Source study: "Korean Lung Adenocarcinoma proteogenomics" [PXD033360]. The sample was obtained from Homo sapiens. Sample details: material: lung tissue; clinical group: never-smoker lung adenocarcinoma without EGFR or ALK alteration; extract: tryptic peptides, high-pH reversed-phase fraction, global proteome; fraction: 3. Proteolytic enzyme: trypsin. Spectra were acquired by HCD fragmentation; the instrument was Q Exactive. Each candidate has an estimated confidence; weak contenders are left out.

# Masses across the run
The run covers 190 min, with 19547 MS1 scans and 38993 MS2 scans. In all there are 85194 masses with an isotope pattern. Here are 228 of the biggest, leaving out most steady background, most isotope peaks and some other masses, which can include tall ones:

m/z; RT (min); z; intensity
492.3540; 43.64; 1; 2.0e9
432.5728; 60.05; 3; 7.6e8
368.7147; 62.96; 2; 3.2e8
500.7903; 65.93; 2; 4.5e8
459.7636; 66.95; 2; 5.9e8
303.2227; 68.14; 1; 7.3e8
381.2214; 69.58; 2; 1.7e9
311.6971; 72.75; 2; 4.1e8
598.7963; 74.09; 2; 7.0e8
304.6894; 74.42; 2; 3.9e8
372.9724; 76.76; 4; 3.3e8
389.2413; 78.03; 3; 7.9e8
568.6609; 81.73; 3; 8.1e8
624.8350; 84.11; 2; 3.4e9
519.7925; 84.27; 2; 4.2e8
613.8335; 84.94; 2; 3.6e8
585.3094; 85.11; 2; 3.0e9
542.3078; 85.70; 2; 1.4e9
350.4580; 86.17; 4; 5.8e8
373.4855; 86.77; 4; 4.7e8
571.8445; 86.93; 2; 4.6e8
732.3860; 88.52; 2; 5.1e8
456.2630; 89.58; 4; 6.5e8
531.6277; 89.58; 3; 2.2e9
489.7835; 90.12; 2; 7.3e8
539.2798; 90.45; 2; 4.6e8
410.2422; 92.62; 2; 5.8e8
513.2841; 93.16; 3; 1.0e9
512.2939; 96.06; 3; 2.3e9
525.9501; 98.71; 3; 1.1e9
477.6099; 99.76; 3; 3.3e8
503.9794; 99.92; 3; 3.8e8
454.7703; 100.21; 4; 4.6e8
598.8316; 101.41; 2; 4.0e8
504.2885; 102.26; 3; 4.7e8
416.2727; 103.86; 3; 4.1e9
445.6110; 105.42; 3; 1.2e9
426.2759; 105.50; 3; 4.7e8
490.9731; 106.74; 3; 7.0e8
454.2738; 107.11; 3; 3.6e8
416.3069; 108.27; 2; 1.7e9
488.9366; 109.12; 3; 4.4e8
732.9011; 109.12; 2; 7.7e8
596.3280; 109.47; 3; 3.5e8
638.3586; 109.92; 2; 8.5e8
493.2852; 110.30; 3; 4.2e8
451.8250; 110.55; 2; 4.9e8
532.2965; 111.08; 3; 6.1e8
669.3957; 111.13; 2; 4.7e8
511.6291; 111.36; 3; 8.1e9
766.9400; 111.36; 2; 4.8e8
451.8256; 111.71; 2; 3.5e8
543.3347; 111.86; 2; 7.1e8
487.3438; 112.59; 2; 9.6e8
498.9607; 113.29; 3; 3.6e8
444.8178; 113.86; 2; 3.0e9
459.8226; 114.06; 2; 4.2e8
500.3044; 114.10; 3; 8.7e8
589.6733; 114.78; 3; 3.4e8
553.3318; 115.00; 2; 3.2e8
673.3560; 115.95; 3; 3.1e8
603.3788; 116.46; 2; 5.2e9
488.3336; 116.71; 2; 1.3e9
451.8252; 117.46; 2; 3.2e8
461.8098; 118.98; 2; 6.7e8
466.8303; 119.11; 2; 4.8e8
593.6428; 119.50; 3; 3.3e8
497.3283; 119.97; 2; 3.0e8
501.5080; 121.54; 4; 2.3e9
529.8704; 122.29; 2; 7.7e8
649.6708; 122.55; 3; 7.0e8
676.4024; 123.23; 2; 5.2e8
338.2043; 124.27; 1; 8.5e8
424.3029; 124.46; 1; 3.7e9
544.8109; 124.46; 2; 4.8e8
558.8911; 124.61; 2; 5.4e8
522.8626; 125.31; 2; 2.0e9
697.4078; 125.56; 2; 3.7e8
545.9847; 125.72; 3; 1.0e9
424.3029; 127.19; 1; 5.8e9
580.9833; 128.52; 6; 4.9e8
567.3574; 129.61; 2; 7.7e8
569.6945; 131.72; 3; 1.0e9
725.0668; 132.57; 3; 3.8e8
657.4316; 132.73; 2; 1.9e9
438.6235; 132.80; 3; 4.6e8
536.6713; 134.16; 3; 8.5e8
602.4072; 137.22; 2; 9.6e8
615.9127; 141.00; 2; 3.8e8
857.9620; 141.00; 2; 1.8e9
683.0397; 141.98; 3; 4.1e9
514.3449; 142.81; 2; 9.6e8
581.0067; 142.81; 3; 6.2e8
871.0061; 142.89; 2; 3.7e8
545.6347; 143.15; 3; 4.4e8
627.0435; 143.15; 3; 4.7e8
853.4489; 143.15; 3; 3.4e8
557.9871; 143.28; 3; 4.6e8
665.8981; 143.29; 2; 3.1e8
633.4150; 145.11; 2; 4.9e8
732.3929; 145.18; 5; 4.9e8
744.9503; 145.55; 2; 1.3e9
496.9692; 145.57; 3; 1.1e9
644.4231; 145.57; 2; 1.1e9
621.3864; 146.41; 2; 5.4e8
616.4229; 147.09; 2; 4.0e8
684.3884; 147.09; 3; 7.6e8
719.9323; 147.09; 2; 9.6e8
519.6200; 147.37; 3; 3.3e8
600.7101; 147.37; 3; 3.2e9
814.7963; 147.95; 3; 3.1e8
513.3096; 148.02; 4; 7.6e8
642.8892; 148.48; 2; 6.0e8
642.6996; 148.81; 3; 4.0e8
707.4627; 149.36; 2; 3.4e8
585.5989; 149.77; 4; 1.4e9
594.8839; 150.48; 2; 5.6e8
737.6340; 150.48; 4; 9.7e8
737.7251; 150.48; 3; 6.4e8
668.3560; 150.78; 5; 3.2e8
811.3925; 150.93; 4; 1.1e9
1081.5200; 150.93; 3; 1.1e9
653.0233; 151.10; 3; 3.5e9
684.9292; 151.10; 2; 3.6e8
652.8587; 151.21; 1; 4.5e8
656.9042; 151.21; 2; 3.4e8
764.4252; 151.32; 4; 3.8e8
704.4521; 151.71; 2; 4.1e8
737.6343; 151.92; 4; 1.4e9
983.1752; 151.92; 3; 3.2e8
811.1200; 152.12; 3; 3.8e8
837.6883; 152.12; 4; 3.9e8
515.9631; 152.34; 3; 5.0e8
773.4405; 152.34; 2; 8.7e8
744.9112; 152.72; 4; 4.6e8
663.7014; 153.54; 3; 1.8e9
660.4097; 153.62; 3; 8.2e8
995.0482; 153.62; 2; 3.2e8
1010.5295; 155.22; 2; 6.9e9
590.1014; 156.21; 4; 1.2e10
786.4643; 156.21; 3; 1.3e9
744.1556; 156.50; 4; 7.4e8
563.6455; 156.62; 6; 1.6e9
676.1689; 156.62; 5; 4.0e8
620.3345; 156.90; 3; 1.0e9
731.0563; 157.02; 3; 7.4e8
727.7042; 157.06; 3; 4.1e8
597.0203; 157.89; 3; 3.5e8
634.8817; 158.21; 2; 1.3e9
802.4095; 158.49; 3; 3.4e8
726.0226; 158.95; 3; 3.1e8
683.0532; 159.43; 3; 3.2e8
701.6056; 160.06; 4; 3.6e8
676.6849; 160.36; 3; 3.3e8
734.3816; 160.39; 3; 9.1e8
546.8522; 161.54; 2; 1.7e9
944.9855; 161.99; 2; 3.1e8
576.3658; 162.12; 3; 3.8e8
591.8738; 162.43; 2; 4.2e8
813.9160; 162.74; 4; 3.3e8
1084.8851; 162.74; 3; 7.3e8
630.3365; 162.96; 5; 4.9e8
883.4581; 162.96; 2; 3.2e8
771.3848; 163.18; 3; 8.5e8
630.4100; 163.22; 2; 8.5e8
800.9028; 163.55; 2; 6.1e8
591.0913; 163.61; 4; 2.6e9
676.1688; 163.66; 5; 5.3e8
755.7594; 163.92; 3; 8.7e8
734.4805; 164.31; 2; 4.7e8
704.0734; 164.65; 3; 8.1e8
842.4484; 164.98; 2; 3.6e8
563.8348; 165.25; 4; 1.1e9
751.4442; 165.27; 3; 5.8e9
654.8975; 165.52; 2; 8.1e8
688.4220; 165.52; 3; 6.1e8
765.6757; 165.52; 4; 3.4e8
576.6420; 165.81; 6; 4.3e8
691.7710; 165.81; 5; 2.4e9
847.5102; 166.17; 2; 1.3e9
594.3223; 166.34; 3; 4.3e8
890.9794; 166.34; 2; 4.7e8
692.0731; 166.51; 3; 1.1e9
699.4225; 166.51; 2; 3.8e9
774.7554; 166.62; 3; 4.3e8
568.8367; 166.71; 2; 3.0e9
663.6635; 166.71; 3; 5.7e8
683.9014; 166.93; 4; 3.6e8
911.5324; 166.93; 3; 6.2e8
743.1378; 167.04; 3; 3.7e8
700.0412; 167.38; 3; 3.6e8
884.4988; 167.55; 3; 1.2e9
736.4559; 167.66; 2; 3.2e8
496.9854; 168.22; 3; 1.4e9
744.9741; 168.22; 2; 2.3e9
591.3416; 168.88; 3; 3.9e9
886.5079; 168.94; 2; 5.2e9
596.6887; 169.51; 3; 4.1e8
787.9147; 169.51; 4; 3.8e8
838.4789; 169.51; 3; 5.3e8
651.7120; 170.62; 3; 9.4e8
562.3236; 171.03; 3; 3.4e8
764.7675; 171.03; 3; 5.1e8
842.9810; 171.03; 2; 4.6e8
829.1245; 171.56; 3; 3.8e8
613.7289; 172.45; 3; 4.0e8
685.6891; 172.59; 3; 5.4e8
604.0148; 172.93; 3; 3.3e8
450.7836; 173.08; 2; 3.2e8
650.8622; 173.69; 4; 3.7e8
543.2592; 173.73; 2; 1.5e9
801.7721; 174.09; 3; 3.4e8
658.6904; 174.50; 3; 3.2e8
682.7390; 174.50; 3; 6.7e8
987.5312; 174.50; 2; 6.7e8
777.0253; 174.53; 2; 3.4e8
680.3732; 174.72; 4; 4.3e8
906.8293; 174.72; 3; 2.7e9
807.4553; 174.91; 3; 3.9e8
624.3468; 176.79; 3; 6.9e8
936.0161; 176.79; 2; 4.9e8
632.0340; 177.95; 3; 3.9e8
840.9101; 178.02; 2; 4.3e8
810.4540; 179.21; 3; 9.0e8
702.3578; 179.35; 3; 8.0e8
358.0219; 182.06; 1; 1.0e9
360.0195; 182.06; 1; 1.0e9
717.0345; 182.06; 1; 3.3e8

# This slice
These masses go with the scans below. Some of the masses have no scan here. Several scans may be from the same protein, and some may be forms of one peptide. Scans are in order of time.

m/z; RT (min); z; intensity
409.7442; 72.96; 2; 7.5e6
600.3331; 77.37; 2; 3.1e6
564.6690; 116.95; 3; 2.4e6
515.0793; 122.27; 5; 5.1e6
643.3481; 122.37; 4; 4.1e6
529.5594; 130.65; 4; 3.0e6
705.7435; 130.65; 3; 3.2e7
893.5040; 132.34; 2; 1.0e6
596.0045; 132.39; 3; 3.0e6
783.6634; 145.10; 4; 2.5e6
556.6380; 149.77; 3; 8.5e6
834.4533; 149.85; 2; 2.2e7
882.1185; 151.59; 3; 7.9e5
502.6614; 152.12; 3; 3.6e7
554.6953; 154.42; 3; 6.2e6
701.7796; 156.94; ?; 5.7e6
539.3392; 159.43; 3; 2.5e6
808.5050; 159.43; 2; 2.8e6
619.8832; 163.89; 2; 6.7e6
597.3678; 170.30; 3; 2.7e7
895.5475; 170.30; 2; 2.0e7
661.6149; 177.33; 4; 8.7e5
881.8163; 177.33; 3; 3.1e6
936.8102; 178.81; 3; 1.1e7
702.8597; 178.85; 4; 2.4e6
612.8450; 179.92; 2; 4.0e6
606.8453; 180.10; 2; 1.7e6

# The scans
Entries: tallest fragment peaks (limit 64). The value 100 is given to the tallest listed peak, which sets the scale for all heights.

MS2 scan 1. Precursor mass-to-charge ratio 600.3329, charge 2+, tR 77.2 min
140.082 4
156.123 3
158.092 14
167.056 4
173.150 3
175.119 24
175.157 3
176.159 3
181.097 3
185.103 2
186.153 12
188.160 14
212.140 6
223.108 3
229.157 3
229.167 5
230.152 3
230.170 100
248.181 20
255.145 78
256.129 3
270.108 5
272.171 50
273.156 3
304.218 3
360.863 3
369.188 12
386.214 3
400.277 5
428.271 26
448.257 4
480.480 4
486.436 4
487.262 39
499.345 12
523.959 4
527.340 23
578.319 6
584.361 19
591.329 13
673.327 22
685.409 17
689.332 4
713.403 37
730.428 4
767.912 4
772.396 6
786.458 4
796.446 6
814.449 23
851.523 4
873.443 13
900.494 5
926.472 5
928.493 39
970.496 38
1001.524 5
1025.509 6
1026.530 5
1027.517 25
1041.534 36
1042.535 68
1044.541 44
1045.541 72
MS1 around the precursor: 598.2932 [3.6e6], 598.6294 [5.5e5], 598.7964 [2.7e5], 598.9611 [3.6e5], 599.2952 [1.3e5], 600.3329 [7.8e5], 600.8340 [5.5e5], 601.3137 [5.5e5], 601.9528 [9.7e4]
Interpretation: [TMT6plex]-PTVGETNPR
Match confidence: almost certain, 99%
Alternatives: none
Peak labels:
  175.119 y1
  272.171 y2
  386.214 y3
  487.262 y4
  673.327 y6
  772.396 y7
  873.443 y8
  428.271 b2
  527.340 b3
  584.361 b4
  713.403 b5
  814.449 b6
  928.493 b7
  158.092 y1-NH3
  255.145 y2-NH3
  369.188 y3-NH3
  796.446 b6-H2O
  400.277 a2
  499.345 a3
  685.409 a5
  786.458 a6
  900.494 a7
  591.329 parent-H2O 2+
  230.170 tag ion

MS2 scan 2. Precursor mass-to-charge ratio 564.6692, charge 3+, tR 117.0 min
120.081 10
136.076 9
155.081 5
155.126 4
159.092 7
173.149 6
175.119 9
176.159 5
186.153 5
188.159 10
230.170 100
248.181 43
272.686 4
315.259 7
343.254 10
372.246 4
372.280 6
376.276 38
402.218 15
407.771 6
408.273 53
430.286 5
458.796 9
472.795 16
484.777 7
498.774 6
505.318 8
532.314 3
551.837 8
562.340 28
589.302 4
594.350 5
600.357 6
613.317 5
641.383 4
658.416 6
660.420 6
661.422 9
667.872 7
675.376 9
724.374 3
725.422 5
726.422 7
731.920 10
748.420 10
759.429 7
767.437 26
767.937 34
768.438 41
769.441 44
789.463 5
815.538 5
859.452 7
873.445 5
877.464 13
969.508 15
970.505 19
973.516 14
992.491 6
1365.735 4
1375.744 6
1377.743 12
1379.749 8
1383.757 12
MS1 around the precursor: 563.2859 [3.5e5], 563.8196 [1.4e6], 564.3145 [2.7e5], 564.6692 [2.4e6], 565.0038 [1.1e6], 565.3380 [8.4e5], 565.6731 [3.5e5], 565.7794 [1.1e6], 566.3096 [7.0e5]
Interpretation: [TMT6plex]-LK[TMT6plex]DEWGEK[TMT6plex]
Match confidence: almost certain, 99%
Alternatives: none
Peak labels:
  376.276 y1
  505.318 y2
  562.340 y3
  748.420 y4
  877.464 y5
  992.491 y6
  675.376 y7 2+
  343.254 b1
  815.538 b3
  408.273 b3 2+
  472.795 b4 2+
  594.350 b6 2+
  859.452 y5-H2O
  315.259 a1
  159.092 immonium W
  230.170 tag ion

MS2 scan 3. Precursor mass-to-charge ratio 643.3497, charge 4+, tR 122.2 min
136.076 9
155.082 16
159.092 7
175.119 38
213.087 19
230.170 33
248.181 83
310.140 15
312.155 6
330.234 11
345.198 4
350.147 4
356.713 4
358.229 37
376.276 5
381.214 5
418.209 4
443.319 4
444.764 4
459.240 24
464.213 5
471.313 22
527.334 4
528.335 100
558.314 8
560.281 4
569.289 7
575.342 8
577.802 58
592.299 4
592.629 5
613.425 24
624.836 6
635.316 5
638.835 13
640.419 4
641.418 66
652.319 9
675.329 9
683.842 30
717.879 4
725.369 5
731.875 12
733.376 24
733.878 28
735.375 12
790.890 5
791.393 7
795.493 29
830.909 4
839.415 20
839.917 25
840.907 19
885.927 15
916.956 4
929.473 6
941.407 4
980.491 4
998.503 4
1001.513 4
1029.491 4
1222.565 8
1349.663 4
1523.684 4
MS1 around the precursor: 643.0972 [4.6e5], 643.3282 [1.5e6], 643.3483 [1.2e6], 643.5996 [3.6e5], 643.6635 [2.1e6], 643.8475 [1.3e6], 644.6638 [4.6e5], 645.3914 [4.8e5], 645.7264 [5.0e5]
Interpretation: [TMT6plex]-QLGLPGPPDVPDHAAYHPFRR with an M+1 precursor
Match confidence: almost certain, 99%
Alternatives: none
Peak labels:
  175.119 y1
  575.342 y4
  577.802 y9 2+
  635.316 y10 2+
  683.842 y11 2+
  733.376 y12 2+
  790.890 y13 2+
  839.415 y14 2+
  592.299 y15 3+
  358.229 b1
  471.313 b2
  528.335 b3
  641.418 b4
  795.493 b6
  558.314 y4-NH3
  569.289 y9-NH3 2+
  675.329 y11-NH3 2+
  830.909 y14-NH3 2+
  330.234 a1
  443.319 a2
  613.425 a4
  638.835 parent-NH3 4+
  155.082 int. PG
  213.087 int. PD
  310.140 int. PPD
  312.155 int. PDV
  350.147 int. PDH
  464.213 int. PGPPD
  136.076 immonium Y
  230.170 tag ion
  592.629 y15 3+ isotope
  733.878 y12 2+ isotope
  791.393 y13 2+ isotope
  839.917 y14 2+ isotope

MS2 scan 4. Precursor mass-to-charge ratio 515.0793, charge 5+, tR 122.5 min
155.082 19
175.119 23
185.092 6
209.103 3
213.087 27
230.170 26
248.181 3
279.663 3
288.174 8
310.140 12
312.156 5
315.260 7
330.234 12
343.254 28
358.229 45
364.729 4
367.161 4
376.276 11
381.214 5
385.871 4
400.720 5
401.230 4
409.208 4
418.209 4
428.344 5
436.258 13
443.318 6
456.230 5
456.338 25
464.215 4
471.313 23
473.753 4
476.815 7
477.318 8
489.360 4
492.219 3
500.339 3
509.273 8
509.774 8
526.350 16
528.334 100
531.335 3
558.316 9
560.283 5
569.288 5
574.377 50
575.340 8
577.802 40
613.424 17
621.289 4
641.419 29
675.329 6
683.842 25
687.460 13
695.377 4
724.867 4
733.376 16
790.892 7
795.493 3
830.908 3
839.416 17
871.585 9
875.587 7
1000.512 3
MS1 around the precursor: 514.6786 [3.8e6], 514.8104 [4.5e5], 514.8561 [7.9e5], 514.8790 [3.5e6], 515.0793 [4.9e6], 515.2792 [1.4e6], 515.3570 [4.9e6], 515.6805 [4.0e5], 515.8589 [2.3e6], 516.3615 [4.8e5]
Interpretation: [TMT6plex]-QLGLPGPPDVPDHAAYHPFRR with an M+2 precursor
Match confidence: almost certain, 99%
Alternatives: none
Peak labels:
  175.119 y1
  575.340 y4
  288.174 y4 2+
  473.753 y7 2+
  509.273 y8 2+
  577.802 y9 2+
  683.842 y11 2+
  456.230 y11 3+
  733.376 y12 2+
  790.892 y13 2+
  839.416 y14 2+
  358.229 b1
  471.313 b2
  528.334 b3
  641.419 b4
  795.493 b6
  558.316 y4-NH3
  279.663 y4-NH3 2+
  695.377 y5-NH3
  1000.512 y8-NH3
  569.288 y9-NH3 2+
  675.329 y11-NH3 2+
  724.867 y12-NH3 2+
  830.908 y14-NH3 2+
  330.234 a1
  443.318 a2
  500.339 a3
  613.424 a4
  155.082 int. PG
  185.092 int. PD-CO
  209.103 int. HA
  213.087 int. PD
  310.140 int. PPD
  312.156 int. PDV
  367.161 int. GPPD
  401.230 int. PFR
  409.208 int. PPDV
  464.215 int. PGPPD
  492.219 int. PDHAA
  621.289 int. PPDVPD
  230.170 tag ion
  509.774 y8 2+ isotope

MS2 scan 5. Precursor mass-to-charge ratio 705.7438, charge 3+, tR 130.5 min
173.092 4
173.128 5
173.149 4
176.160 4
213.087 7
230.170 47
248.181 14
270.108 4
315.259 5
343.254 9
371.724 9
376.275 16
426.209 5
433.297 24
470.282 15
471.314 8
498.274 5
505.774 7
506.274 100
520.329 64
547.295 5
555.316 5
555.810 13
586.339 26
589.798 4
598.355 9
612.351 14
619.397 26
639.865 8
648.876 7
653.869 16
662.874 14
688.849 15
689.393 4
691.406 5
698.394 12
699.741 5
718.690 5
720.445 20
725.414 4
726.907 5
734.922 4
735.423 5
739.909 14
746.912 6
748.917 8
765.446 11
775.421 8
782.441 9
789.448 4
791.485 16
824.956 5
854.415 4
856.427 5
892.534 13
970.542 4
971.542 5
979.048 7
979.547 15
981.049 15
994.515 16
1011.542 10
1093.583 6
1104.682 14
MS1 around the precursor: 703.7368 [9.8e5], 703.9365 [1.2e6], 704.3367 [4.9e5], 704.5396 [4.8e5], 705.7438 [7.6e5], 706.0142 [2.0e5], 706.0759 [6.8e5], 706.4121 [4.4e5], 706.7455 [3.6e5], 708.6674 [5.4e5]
Interpretation: [TMT6plex]-LQDRGPDVLTATVSGK[TMT6plex]
Match confidence: almost certain, 99%
Alternatives: none
Peak labels:
  376.275 y1
  433.297 y2
  520.329 y3
  619.397 y4
  720.445 y5
  791.485 y6
  892.534 y7
  1104.682 y9
  765.446 y13 2+
  343.254 b1
  471.314 b2
  586.339 b3
  371.724 b4 2+
  1011.542 b7
  506.274 b7 2+
  555.810 b8 2+
  612.351 b9 2+
  662.874 b10 2+
  698.394 b11 2+
  748.917 b12 2+
  725.414 b4-NH3
  782.441 b5-NH3
  994.515 b7-NH3
  1093.583 b8-NH3
  547.295 b8-NH3 2+
  653.869 b10-H2O 2+
  689.393 b11-H2O 2+
  739.909 b12-H2O 2+
  789.448 b13-H2O 2+
  315.259 a1
  699.741 parent-H2O 3+
  173.092 int. TA
  213.087 int. PD
  270.108 int. GPD
  426.209 int. DRGP
  230.170 tag ion

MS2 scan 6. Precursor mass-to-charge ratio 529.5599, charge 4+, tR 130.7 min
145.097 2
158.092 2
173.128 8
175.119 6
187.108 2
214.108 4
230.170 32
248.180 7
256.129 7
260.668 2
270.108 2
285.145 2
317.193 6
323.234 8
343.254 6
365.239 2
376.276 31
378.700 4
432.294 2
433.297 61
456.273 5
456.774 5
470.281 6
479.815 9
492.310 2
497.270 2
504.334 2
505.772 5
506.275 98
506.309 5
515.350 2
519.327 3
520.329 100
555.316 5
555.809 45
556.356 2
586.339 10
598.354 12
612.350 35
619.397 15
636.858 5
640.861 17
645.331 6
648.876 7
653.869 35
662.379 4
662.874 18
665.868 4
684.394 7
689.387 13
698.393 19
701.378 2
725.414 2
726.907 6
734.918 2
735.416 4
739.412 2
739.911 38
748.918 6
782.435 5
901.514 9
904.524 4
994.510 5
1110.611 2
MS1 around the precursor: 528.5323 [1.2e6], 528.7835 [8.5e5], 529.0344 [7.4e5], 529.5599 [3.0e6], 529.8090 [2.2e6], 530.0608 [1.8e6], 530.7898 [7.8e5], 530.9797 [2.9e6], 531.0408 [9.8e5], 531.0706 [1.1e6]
Same neutral mass as scan 5, in a different charge state and at about the same time. The peaks in common include scan 5's b9 2+, b10 2+, b11 2+, b12 2+, y1, y2, y3 and y4.
Interpretation: [TMT6plex]-LQDRGPDVLTATVSGK[TMT6plex]
Match confidence: almost certain, 99%
Alternatives: none
Peak labels:
  376.276 y1
  433.297 y2
  520.329 y3
  260.668 y3 2+
  619.397 y4
  343.254 b1
  586.339 b3
  506.275 b7 2+
  1110.611 b8
  555.809 b8 2+
  612.350 b9 2+
  662.874 b10 2+
  698.393 b11 2+
  748.918 b12 2+
  725.414 b4-NH3
  782.435 b5-NH3
  994.510 b7-NH3
  497.270 b7-H2O 2+
  653.869 b10-H2O 2+
  689.387 b11-H2O 2+
  739.911 b12-H2O 2+
  187.108 int. VS
  270.108 int. GPD
  230.170 tag ion

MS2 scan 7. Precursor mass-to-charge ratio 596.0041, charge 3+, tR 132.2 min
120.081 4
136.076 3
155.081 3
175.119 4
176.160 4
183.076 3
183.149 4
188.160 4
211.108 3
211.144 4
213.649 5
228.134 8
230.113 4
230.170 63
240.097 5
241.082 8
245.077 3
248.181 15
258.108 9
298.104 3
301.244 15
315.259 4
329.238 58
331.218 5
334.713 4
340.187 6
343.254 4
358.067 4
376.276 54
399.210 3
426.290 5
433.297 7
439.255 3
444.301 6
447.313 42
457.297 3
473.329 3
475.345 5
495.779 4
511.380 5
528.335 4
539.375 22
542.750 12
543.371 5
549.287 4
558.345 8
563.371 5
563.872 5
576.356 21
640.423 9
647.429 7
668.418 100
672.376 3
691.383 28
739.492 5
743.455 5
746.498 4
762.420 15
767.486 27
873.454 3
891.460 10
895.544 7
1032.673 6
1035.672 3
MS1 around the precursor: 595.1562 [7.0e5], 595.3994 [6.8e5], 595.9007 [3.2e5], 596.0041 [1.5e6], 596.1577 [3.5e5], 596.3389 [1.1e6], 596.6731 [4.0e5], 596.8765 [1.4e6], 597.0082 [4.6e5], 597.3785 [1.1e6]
Interpretation: [TMT6plex]-VPLEVQEADEAK[TMT6plex]
Match confidence: almost certain, 99%
Alternatives: none
Peak labels:
  376.276 y1
  447.313 y2
  576.356 y3
  691.383 y4
  762.420 y5
  891.460 y6
  329.238 b1
  426.290 b2
  539.375 b3
  668.418 b4
  767.486 b5
  895.544 b6
  558.345 y3-H2O
  873.454 y6-H2O
  301.244 a1
  511.380 a3
  640.423 a4
  739.492 a5
  183.149 int. PL-CO
  211.144 int. PL
  228.134 int. VQ
  230.113 int. QE-CO
  240.097 int. QE-H2O
  245.077 int. DE
  258.108 int. QE
  340.187 int. PLE
  439.255 int. PLEV
  230.170 tag ion

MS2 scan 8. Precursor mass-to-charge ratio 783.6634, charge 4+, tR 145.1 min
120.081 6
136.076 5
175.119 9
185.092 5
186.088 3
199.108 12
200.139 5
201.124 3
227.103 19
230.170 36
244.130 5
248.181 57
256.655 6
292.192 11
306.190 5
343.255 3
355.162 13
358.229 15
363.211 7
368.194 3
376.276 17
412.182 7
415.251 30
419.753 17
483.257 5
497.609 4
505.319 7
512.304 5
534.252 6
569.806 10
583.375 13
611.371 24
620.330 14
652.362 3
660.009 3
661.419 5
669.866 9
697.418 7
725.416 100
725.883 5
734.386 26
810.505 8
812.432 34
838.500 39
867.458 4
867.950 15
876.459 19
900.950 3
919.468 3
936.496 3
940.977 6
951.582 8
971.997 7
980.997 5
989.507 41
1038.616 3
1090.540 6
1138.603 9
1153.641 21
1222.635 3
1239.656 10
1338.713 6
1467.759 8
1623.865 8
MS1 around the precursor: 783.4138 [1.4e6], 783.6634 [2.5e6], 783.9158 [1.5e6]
Interpretation: [TMT6plex]-QGPVNLLSDPEQGVEVTGQYEREK[TMT6plex] with an M+1 precursor
Match confidence: almost certain, 99%
Alternatives: none
Peak labels:
  376.276 y1
  505.319 y2
  661.419 y3
  1138.603 y7
  569.806 y7 2+
  1239.656 y8
  620.330 y8 2+
  1338.713 y9
  669.866 y9 2+
  1467.759 y10
  734.386 y10 2+
  1623.865 y12
  812.432 y12 2+
  876.459 y13 2+
  940.977 y14 2+
  989.507 y15 2+
  660.009 y15 3+
  1090.540 y17 2+
  358.229 b1
  415.251 b2
  512.304 b3
  611.371 b4
  725.416 b5
  838.500 b6
  951.582 b7
  1038.616 b8
  1153.641 b9
  936.496 y5-NH3
  1222.635 y8-NH3
  867.458 y13-H2O 2+
  867.950 y13-NH3 2+
  980.997 y15-NH3 2+
  583.375 a4
  697.418 a5
  810.505 a6
  186.088 int. QG
  199.108 int. PE-CO
  201.124 int. LS
  227.103 int. PE
  355.162 int. PEQ
  368.194 int. GPVN
  412.182 int. PEQG
  136.076 immonium Y
  230.170 tag ion

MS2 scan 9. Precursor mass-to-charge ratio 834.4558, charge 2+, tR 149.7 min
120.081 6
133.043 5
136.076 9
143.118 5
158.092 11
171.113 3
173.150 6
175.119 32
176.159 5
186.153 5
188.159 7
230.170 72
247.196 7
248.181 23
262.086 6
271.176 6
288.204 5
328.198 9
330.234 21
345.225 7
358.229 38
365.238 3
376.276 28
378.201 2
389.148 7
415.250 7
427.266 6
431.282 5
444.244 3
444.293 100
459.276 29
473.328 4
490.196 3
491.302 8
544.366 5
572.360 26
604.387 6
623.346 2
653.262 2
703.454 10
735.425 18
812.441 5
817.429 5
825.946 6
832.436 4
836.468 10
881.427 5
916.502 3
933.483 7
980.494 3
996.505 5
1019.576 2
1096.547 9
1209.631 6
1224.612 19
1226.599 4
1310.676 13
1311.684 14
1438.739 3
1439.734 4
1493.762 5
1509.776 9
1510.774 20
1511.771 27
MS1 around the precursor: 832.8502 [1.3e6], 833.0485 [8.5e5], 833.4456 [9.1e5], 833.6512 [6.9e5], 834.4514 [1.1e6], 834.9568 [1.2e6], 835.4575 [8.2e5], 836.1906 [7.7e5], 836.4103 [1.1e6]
Interpretation: [TMT6plex]-QTLYTC[Carbamidomethyl]LDVGLR
Match confidence: almost certain, 99%
Alternatives: none
Peak labels:
  175.119 y1
  288.204 y2
  345.225 y3
  444.293 y4
  832.436 y7
  933.483 y8
  1096.547 y9
  1209.631 y10
  1310.676 y11
  358.229 b1
  459.276 b2
  572.360 b3
  735.425 b4
  836.468 b5
  996.505 b6
  1224.612 b8
  158.092 y1-NH3
  271.176 y2-NH3
  328.198 y3-NH3
  427.266 y4-NH3
  330.234 a1
  431.282 a2
  544.366 a3
  825.946 parent-NH3 2+
  143.118 int. GL-CO
  171.113 int. GL
  262.086 int. TC[Carbamidomethyl]
  378.201 int. TLY
  389.148 int. C[Carbamidomethyl]LD
  490.196 int. TC[Carbamidomethyl]LD
  133.043 immonium C(cam)
  136.076 immonium Y
  230.170 tag ion
  1311.684 y11 isotope

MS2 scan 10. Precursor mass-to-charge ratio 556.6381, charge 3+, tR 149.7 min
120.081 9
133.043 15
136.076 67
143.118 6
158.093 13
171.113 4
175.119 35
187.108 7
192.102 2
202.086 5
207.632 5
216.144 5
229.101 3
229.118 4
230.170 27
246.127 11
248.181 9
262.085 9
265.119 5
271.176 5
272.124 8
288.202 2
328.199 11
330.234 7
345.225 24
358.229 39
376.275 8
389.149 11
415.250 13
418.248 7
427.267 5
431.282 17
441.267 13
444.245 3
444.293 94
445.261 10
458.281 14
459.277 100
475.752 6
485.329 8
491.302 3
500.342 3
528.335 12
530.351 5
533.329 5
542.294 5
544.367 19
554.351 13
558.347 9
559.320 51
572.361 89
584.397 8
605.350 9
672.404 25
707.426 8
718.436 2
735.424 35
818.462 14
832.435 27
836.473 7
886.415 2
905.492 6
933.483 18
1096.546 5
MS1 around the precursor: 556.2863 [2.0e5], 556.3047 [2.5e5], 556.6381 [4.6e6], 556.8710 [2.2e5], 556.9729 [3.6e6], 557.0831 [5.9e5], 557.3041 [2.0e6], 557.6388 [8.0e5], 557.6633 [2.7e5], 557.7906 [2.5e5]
Same neutral mass as scan 9, at another charge and at about the same time. Recurring here: that scan's b5, y1, y2, y3, y4, y7, y8 and y9.
Interpretation: [TMT6plex]-QTLYTC[Carbamidomethyl]LDVGLR
Match confidence: almost certain, 99%
Alternatives: none
Peak labels:
  175.119 y1
  288.202 y2
  345.225 y3
  444.293 y4
  559.320 y5
  672.404 y6
  832.435 y7
  933.483 y8
  1096.546 y9
  358.229 b1
  459.277 b2
  572.361 b3
  735.424 b4
  836.473 b5
  158.093 y1-NH3
  271.176 y2-NH3
  328.199 y3-NH3
  427.267 y4-NH3
  542.294 y5-NH3
  441.267 b2-H2O
  554.351 b3-H2O
  818.462 b5-H2O
  330.234 a1
  431.282 a2
  544.367 a3
  707.426 a4
  143.118 int. GL-CO
  171.113 int. GL
  229.118 int. LD
  262.085 int. TC[Carbamidomethyl]
  265.119 int. YT
  272.124 int. DVG
  389.149 int. C[Carbamidomethyl]LD
  133.043 immonium C(cam)
  136.076 immonium Y
  230.170 tag ion

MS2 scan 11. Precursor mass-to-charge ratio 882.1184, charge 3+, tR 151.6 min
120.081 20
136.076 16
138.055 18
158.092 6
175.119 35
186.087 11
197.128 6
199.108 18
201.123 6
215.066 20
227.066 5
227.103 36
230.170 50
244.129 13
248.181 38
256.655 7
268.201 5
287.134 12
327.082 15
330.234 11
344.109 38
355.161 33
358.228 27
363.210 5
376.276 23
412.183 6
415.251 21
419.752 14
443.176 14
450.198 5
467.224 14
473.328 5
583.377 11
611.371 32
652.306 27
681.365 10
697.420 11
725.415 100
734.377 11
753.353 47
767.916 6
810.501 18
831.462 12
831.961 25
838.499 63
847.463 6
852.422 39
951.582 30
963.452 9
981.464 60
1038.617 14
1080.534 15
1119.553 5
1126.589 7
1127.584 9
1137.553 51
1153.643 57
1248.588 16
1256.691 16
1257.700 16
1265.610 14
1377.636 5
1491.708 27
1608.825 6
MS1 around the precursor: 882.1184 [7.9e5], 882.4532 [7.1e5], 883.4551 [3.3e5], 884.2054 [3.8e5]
Interpretation: [TMT6plex]-QGPVNLLSDPEQGVEVTGQYER
Match confidence: almost certain, 99%
Alternatives: none
Peak labels:
  175.119 y1
  467.224 y3
  652.306 y5
  753.353 y6
  852.422 y7
  981.464 y8
  1080.534 y9
  1137.553 y10
  1265.610 y11
  1491.708 y13
  358.228 b1
  415.251 b2
  611.371 b4
  725.415 b5
  838.499 b6
  951.582 b7
  1038.617 b8
  1153.643 b9
  158.092 y1-NH3
  287.134 y2-NH3
  450.198 y3-NH3
  963.452 y8-H2O
  1119.553 y10-H2O
  1248.588 y11-NH3
  1377.636 y12-NH3
  330.234 a1
  583.377 a4
  697.420 a5
  810.501 a6
  186.087 int. QG
  197.128 int. PV
  199.108 int. PE-CO
  201.123 int. LS
  227.103 int. PE
  355.161 int. PEQ
  412.183 int. PEQG
  136.076 immonium Y
  230.170 tag ion

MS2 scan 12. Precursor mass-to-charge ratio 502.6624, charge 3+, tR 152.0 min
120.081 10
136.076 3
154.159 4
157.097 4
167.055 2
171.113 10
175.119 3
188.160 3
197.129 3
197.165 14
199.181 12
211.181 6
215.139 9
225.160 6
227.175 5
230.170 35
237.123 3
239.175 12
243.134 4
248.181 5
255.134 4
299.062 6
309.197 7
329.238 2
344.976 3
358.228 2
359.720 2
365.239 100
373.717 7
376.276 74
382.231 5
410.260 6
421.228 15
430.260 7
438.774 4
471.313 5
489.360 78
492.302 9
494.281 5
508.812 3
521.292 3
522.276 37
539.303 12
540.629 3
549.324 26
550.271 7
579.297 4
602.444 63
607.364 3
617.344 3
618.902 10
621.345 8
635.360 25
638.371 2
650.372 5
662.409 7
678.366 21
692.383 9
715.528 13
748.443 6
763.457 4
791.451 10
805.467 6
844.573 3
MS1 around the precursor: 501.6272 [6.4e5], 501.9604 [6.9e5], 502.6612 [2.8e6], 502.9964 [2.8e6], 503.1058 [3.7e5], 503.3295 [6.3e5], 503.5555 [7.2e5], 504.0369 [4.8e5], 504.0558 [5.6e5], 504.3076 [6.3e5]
Interpretation: [TMT6plex]-LGVYELLLK[TMT6plex]
Match confidence: almost certain, 98%
Alternatives: none
Peak labels:
  376.276 y1
  489.360 y2
  602.444 y3
  715.528 y4
  844.573 y5
  662.409 b4
  791.451 b5
  763.457 a5
  136.076 immonium Y
  230.170 tag ion

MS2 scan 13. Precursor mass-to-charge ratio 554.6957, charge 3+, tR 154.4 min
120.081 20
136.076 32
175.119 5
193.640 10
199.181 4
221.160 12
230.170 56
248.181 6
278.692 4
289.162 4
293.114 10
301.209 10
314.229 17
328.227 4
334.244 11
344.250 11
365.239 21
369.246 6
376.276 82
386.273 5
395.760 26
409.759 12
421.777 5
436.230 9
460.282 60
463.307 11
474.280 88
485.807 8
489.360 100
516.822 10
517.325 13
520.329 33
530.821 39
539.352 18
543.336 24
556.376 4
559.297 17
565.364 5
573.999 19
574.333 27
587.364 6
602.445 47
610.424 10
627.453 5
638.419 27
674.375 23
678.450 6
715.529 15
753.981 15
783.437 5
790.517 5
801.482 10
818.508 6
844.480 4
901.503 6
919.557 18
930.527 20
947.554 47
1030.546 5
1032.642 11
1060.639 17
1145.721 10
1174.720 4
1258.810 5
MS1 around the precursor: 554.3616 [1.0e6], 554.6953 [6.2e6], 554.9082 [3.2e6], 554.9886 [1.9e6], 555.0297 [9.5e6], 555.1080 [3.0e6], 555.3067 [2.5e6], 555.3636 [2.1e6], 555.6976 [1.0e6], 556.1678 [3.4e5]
Against scan 12, this peptide measures about 156.10 Da heavier. The peaks in common include scan 12's y1, y2, y3 and y4. Shifted by that mass: that scan's b4 to 818.508 (b5 here), b5 to 947.554 (b6 here).
Interpretation: [TMT6plex]-RLGVYELLLK[TMT6plex]
Match confidence: almost certain, 99%
Alternatives: none
Peak labels:
  376.276 y1
  489.360 y2
  602.445 y3
  715.529 y4
  386.273 b1
  193.640 b1 2+
  556.376 b3
  278.692 b3 2+
  328.227 b4 2+
  818.508 b5
  409.759 b5 2+
  947.554 b6
  474.280 b6 2+
  1060.639 b7
  530.821 b7 2+
  587.364 b8 2+
  1145.721 y8-H2O
  1258.810 y9-H2O
  539.352 b3-NH3
  638.419 b4-NH3
  801.482 b5-NH3
  930.527 b6-NH3
  790.517 a5
  919.557 a6
  1032.642 a7
  293.114 int. YE
  136.076 immonium Y
  230.170 tag ion
Probable co-eluting peptide: [TMT6plex]-AIEMLGGELGSK[TMT6plex] (3+, m/z 554.99): y2 463.307, y3 520.329, b3 543.336, b4 674.375, b6 844.480, b7 901.503, b8 1030.546

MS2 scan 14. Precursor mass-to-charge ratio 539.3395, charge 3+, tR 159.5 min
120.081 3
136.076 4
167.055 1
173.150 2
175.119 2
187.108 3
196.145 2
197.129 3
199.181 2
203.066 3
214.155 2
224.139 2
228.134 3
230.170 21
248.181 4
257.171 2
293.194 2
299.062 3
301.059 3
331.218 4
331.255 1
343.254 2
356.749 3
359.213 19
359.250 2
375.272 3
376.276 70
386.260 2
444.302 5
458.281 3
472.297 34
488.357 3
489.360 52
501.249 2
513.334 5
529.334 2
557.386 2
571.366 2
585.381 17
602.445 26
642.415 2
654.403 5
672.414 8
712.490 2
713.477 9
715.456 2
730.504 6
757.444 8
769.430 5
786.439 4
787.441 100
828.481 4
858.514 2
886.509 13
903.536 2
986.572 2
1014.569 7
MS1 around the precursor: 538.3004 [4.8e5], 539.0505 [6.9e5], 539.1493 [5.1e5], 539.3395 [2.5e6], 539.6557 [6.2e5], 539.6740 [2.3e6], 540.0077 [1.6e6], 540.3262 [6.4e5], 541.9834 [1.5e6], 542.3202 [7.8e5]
Interpretation: [TMT6plex]-EILSDVQLIK[TMT6plex]
Match confidence: almost certain, 99%
Alternatives: none
Peak labels:
  376.276 y1
  489.360 y2
  602.445 y3
  730.504 y4
  359.213 b1
  472.297 b2
  585.381 b3
  672.414 b4
  787.441 b5
  886.509 b6
  1014.569 b7
  359.250 y1-NH3
  712.490 y4-H2O
  713.477 y4-NH3
  654.403 b4-H2O
  769.430 b5-H2O
  331.218 a1
  444.302 a2
  557.386 a3
  858.514 a6
  986.572 a7
  203.066 int. SD
  228.134 int. VQ
  230.170 tag ion

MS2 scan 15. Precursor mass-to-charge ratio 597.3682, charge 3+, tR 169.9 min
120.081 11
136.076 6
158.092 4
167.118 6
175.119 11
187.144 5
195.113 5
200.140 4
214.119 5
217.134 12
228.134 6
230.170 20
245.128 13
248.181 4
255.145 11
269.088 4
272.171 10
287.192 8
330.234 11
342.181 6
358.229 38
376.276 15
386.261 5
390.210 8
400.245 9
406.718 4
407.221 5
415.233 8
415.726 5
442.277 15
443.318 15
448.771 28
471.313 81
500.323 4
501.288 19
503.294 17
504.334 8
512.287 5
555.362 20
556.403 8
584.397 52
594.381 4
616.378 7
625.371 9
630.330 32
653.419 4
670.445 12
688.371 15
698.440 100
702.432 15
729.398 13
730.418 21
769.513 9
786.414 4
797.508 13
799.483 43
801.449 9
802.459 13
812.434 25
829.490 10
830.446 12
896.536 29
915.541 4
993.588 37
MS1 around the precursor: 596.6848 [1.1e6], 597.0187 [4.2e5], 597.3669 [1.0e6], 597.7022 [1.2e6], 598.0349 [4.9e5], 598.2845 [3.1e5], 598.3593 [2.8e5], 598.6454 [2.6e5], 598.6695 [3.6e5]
Interpretation: [TMT6plex]-GALINVPPPFLGLPR
Match confidence: almost certain, 99%
Alternatives: none
Peak labels:
  175.119 y1
  272.171 y2
  442.277 y4
  555.362 y5
  702.432 y6
  799.483 y7
  400.245 y7 2+
  896.536 y8
  448.771 y8 2+
  993.588 y9
  287.192 b1
  358.229 b2
  471.313 b3
  584.397 b4
  698.440 b5
  797.508 b6
  158.092 y1-NH3
  255.145 y2-NH3
  330.234 a2
  443.318 a3
  556.403 a4
  670.445 a5
  769.513 a6
  167.118 int. PP-CO
  195.113 int. PP
  200.140 int. IN-CO
  214.119 int. NV
  217.134 int. PF-CO
  228.134 int. IN
  245.128 int. PF
  342.181 int. PPF
  415.233 int. PFLG
  512.287 int. PPFLG
  625.371 int. PPFLGL
  120.081 immonium F
  230.170 tag ion

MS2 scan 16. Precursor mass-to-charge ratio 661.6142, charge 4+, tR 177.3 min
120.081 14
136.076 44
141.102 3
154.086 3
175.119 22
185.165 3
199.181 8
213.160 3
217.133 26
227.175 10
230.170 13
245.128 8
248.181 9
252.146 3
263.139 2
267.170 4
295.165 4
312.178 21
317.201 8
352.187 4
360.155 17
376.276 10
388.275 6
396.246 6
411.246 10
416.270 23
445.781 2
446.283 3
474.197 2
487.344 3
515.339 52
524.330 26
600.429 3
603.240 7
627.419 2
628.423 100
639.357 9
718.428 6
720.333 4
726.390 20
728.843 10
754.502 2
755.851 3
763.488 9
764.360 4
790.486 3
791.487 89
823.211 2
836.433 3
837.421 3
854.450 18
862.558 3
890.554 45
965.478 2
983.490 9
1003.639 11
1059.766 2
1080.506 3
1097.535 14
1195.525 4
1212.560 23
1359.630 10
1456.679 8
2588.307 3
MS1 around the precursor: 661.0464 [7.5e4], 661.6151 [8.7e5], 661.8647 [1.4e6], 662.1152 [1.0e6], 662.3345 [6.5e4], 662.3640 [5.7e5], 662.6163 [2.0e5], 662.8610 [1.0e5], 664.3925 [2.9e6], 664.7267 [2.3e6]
Interpretation: [TMT6plex]-SVVLYVILAPFDNEQSDLVHR
Match confidence: almost certain, 99%
Alternatives: none
Peak labels:
  175.119 y1
  312.178 y2
  411.246 y3
  524.330 y4
  639.357 y5
  726.390 y6
  854.450 y7
  983.490 y8
  1097.535 y9
  1212.560 y10
  1359.630 y11
  1456.679 y12
  728.843 y12 2+
  764.360 y13 2+
  317.201 b1
  416.270 b2
  515.339 b3
  628.423 b4
  791.487 b5
  890.554 b6
  1003.639 b7
  836.433 y7-H2O
  837.421 y7-NH3
  965.478 y8-H2O
  1080.506 y9-NH3
  1195.525 y10-NH3
  720.333 y12-NH3 2+
  755.851 y13-NH3 2+
  388.275 a2
  487.344 a3
  600.429 a4
  763.488 a5
  862.558 a6
  185.165 int. VL-CO
  199.181 int. IL-CO
  213.160 int. VL
  217.133 int. PF-CO
  227.175 int. IL
  245.128 int. PF
  263.139 int. YV
  360.155 int. PFD
  474.197 int. PFDN
  603.240 int. PFDNE
  120.081 immonium F
  136.076 immonium Y
  230.170 tag ion

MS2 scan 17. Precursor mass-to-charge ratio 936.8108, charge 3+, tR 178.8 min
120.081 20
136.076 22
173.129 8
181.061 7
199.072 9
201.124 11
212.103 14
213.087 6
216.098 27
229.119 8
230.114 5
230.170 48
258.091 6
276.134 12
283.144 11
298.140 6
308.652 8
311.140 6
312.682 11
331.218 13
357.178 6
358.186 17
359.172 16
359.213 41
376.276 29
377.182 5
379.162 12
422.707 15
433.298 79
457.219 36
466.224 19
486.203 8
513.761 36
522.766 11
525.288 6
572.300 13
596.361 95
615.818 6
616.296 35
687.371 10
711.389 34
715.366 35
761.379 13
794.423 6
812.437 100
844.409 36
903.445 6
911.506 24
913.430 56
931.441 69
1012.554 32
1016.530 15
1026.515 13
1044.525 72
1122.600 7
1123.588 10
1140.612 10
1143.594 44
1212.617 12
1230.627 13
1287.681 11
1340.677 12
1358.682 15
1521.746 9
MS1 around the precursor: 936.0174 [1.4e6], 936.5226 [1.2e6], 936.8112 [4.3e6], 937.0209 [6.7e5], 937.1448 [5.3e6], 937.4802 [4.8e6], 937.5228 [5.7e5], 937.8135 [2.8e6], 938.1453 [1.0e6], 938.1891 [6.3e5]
Interpretation: [TMT6plex]-EPC[Carbamidomethyl]VESLVSQYFQTVTDYGK[TMT6plex]
Match confidence: almost certain, 99%
Alternatives: none
Peak labels:
  376.276 y1
  433.298 y2
  596.361 y3
  711.389 y4
  812.437 y5
  911.506 y6
  1012.554 y7
  1140.612 y8
  1287.681 y9
  359.213 b1
  616.296 b3
  715.366 b4
  844.409 b5
  931.441 b6
  1044.525 b7
  1143.594 b8
  1230.627 b9
  1358.682 b10
  1521.746 b11
  794.423 y5-H2O
  1122.600 y8-H2O
  1123.588 y8-NH3
  913.430 b6-H2O
  1026.515 b7-H2O
  1212.617 b9-H2O
  1340.677 b10-H2O
  331.218 a1
  687.371 a4
  903.445 a6
  1016.530 a7
  173.129 int. SL-CO
  201.124 int. SL
  212.103 int. QT-H2O
  216.098 int. SQ
  229.119 int. VE
  230.114 int. QT
  258.091 int. PC[Carbamidomethyl]
  276.134 int. FQ
  283.144 int. YF-CO
  311.140 int. YF
  359.172 int. FQT-H2O
  377.182 int. FQT
  379.162 int. SQY
  486.203 int. PC[Carbamidomethyl]VE
  120.081 immonium F
  136.076 immonium Y
  230.170 tag ion

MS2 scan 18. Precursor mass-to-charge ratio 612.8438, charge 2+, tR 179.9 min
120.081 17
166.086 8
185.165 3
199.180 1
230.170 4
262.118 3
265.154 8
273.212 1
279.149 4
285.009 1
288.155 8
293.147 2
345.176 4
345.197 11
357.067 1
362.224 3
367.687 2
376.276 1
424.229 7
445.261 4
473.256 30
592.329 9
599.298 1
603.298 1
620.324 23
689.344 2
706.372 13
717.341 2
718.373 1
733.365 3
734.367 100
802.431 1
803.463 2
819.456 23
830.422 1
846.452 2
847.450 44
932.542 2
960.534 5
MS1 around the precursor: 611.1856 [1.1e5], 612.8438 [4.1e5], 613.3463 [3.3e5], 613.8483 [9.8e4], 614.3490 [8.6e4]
Interpretation: [TMT6plex]-DQFNLIVF
Match confidence: almost certain, 99%
Alternatives: none
Peak labels:
  166.086 y1
  265.154 y2
  345.197 b1
  473.256 b2
  620.324 b3
  734.367 b4
  847.450 b5
  960.534 b6
  603.298 b3-NH3
  717.341 b4-NH3
  830.422 b5-NH3
  445.261 a2
  592.329 a3
  706.372 a4
  819.456 a5
  932.542 a6
  262.118 int. FN
  120.081 immonium F
  230.170 tag ion

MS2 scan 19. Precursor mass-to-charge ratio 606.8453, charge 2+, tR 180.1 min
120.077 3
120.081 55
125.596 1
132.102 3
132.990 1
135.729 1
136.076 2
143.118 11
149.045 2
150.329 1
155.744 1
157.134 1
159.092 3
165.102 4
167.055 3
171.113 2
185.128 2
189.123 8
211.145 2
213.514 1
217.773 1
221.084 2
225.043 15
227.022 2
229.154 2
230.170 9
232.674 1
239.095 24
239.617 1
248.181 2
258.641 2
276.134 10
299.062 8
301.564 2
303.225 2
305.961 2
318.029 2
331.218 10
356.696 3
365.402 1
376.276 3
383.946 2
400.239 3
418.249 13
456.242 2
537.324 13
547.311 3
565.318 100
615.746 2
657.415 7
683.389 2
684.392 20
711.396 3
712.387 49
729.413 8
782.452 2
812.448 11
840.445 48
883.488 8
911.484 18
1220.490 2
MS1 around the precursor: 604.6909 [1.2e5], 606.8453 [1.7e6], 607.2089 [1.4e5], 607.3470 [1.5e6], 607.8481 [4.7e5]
Interpretation: [TMT6plex]-TSFFQALGI
Match confidence: almost certain, 99%
Alternatives: none
Peak labels:
  132.102 y1
  189.123 y2
  331.218 b1
  418.249 b2
  565.318 b3
  712.387 b4
  840.445 b5
  911.484 b6
  171.113 y2-H2O
  400.239 b2-H2O
  547.311 b3-H2O
  303.225 a1
  537.324 a3
  684.392 a4
  812.448 a5
  883.488 a6
  157.134 int. AL-CO
  185.128 int. AL
  276.134 int. FQ
  120.081 immonium F
  230.170 tag ion

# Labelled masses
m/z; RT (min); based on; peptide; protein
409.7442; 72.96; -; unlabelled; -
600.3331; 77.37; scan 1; [TMT6plex]-PTVGETNPR; ITIH4
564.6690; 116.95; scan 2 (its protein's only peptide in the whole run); [TMT6plex]-LK[TMT6plex]DEWGEK[TMT6plex]; CFAP298 (rests on one peptide)
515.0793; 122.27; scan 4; [TMT6plex]-QLGLPGPPDVPDHAAYHPFRR with an M+2 precursor; ITIH4
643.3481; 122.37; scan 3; [TMT6plex]-QLGLPGPPDVPDHAAYHPFRR with an M+1 precursor; ITIH4
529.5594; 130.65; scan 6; [TMT6plex]-LQDRGPDVLTATVSGK[TMT6plex]; ITIH4
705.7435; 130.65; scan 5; [TMT6plex]-LQDRGPDVLTATVSGK[TMT6plex]; ITIH4
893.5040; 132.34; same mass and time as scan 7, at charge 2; [TMT6plex]-VPLEVQEADEAK[TMT6plex]; VARS1
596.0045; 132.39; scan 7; [TMT6plex]-VPLEVQEADEAK[TMT6plex]; VARS1
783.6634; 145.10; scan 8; [TMT6plex]-QGPVNLLSDPEQGVEVTGQYEREK[TMT6plex] with an M+1 precursor; ITIH4
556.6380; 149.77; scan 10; [TMT6plex]-QTLYTC[Carbamidomethyl]LDVGLR; VARS1
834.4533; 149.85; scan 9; [TMT6plex]-QTLYTC[Carbamidomethyl]LDVGLR; VARS1
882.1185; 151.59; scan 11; [TMT6plex]-QGPVNLLSDPEQGVEVTGQYER; ITIH4
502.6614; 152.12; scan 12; [TMT6plex]-LGVYELLLK[TMT6plex]; ITIH4
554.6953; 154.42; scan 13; [TMT6plex]-RLGVYELLLK[TMT6plex]; ITIH4
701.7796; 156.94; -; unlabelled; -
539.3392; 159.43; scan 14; [TMT6plex]-EILSDVQLIK[TMT6plex]; RPLP0P6 (or a close relative)
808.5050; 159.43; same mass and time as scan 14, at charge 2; [TMT6plex]-EILSDVQLIK[TMT6plex]; RPLP0P6 (or a close relative)
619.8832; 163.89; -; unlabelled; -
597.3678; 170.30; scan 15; [TMT6plex]-GALINVPPPFLGLPR; VARS1
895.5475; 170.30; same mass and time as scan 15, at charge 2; [TMT6plex]-GALINVPPPFLGLPR; VARS1
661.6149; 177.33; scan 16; [TMT6plex]-SVVLYVILAPFDNEQSDLVHR; PSMD12
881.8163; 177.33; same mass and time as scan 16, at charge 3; [TMT6plex]-SVVLYVILAPFDNEQSDLVHR; PSMD12
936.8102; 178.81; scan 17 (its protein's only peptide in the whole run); [TMT6plex]-EPC[Carbamidomethyl]VESLVSQYFQTVTDYGK[TMT6plex]; APOA2 (rests on one peptide)
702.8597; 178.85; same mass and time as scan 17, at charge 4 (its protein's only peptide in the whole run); [TMT6plex]-EPC[Carbamidomethyl]VESLVSQYFQTVTDYGK[TMT6plex]; APOA2 (rests on one peptide)
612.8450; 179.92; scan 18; [TMT6plex]-DQFNLIVF; ITIH4
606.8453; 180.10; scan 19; [TMT6plex]-TSFFQALGI; RPLP0P6 (or a close relative)

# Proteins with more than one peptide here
- Scans 1, 3, 4, 5, 6, 8, 11, 12, 13 and 18: 8 peptides of Inter-alpha-trypsin inhibitor heavy chain H4 (ITIH4, Q14624). These scans cover residues 153-162, 308-315, 388-396, 497-512, 669-689 and 754-777 of its 930 residues.
- Scans 7, 9, 10 and 15: 3 peptides of Valine--tRNA ligase (VARS1, P26640). These scans cover residues 619-633, 1047-1058 and 1231-1242 of its 1264 residues.
- Scans 14 and 19: 2 peptides of Putative ribosomal protein uL10-like (RPLP0P6, Q8NHW5). These scans cover residues 135-143 and 153-162 of its 317 residues. Each could also come from a close relative.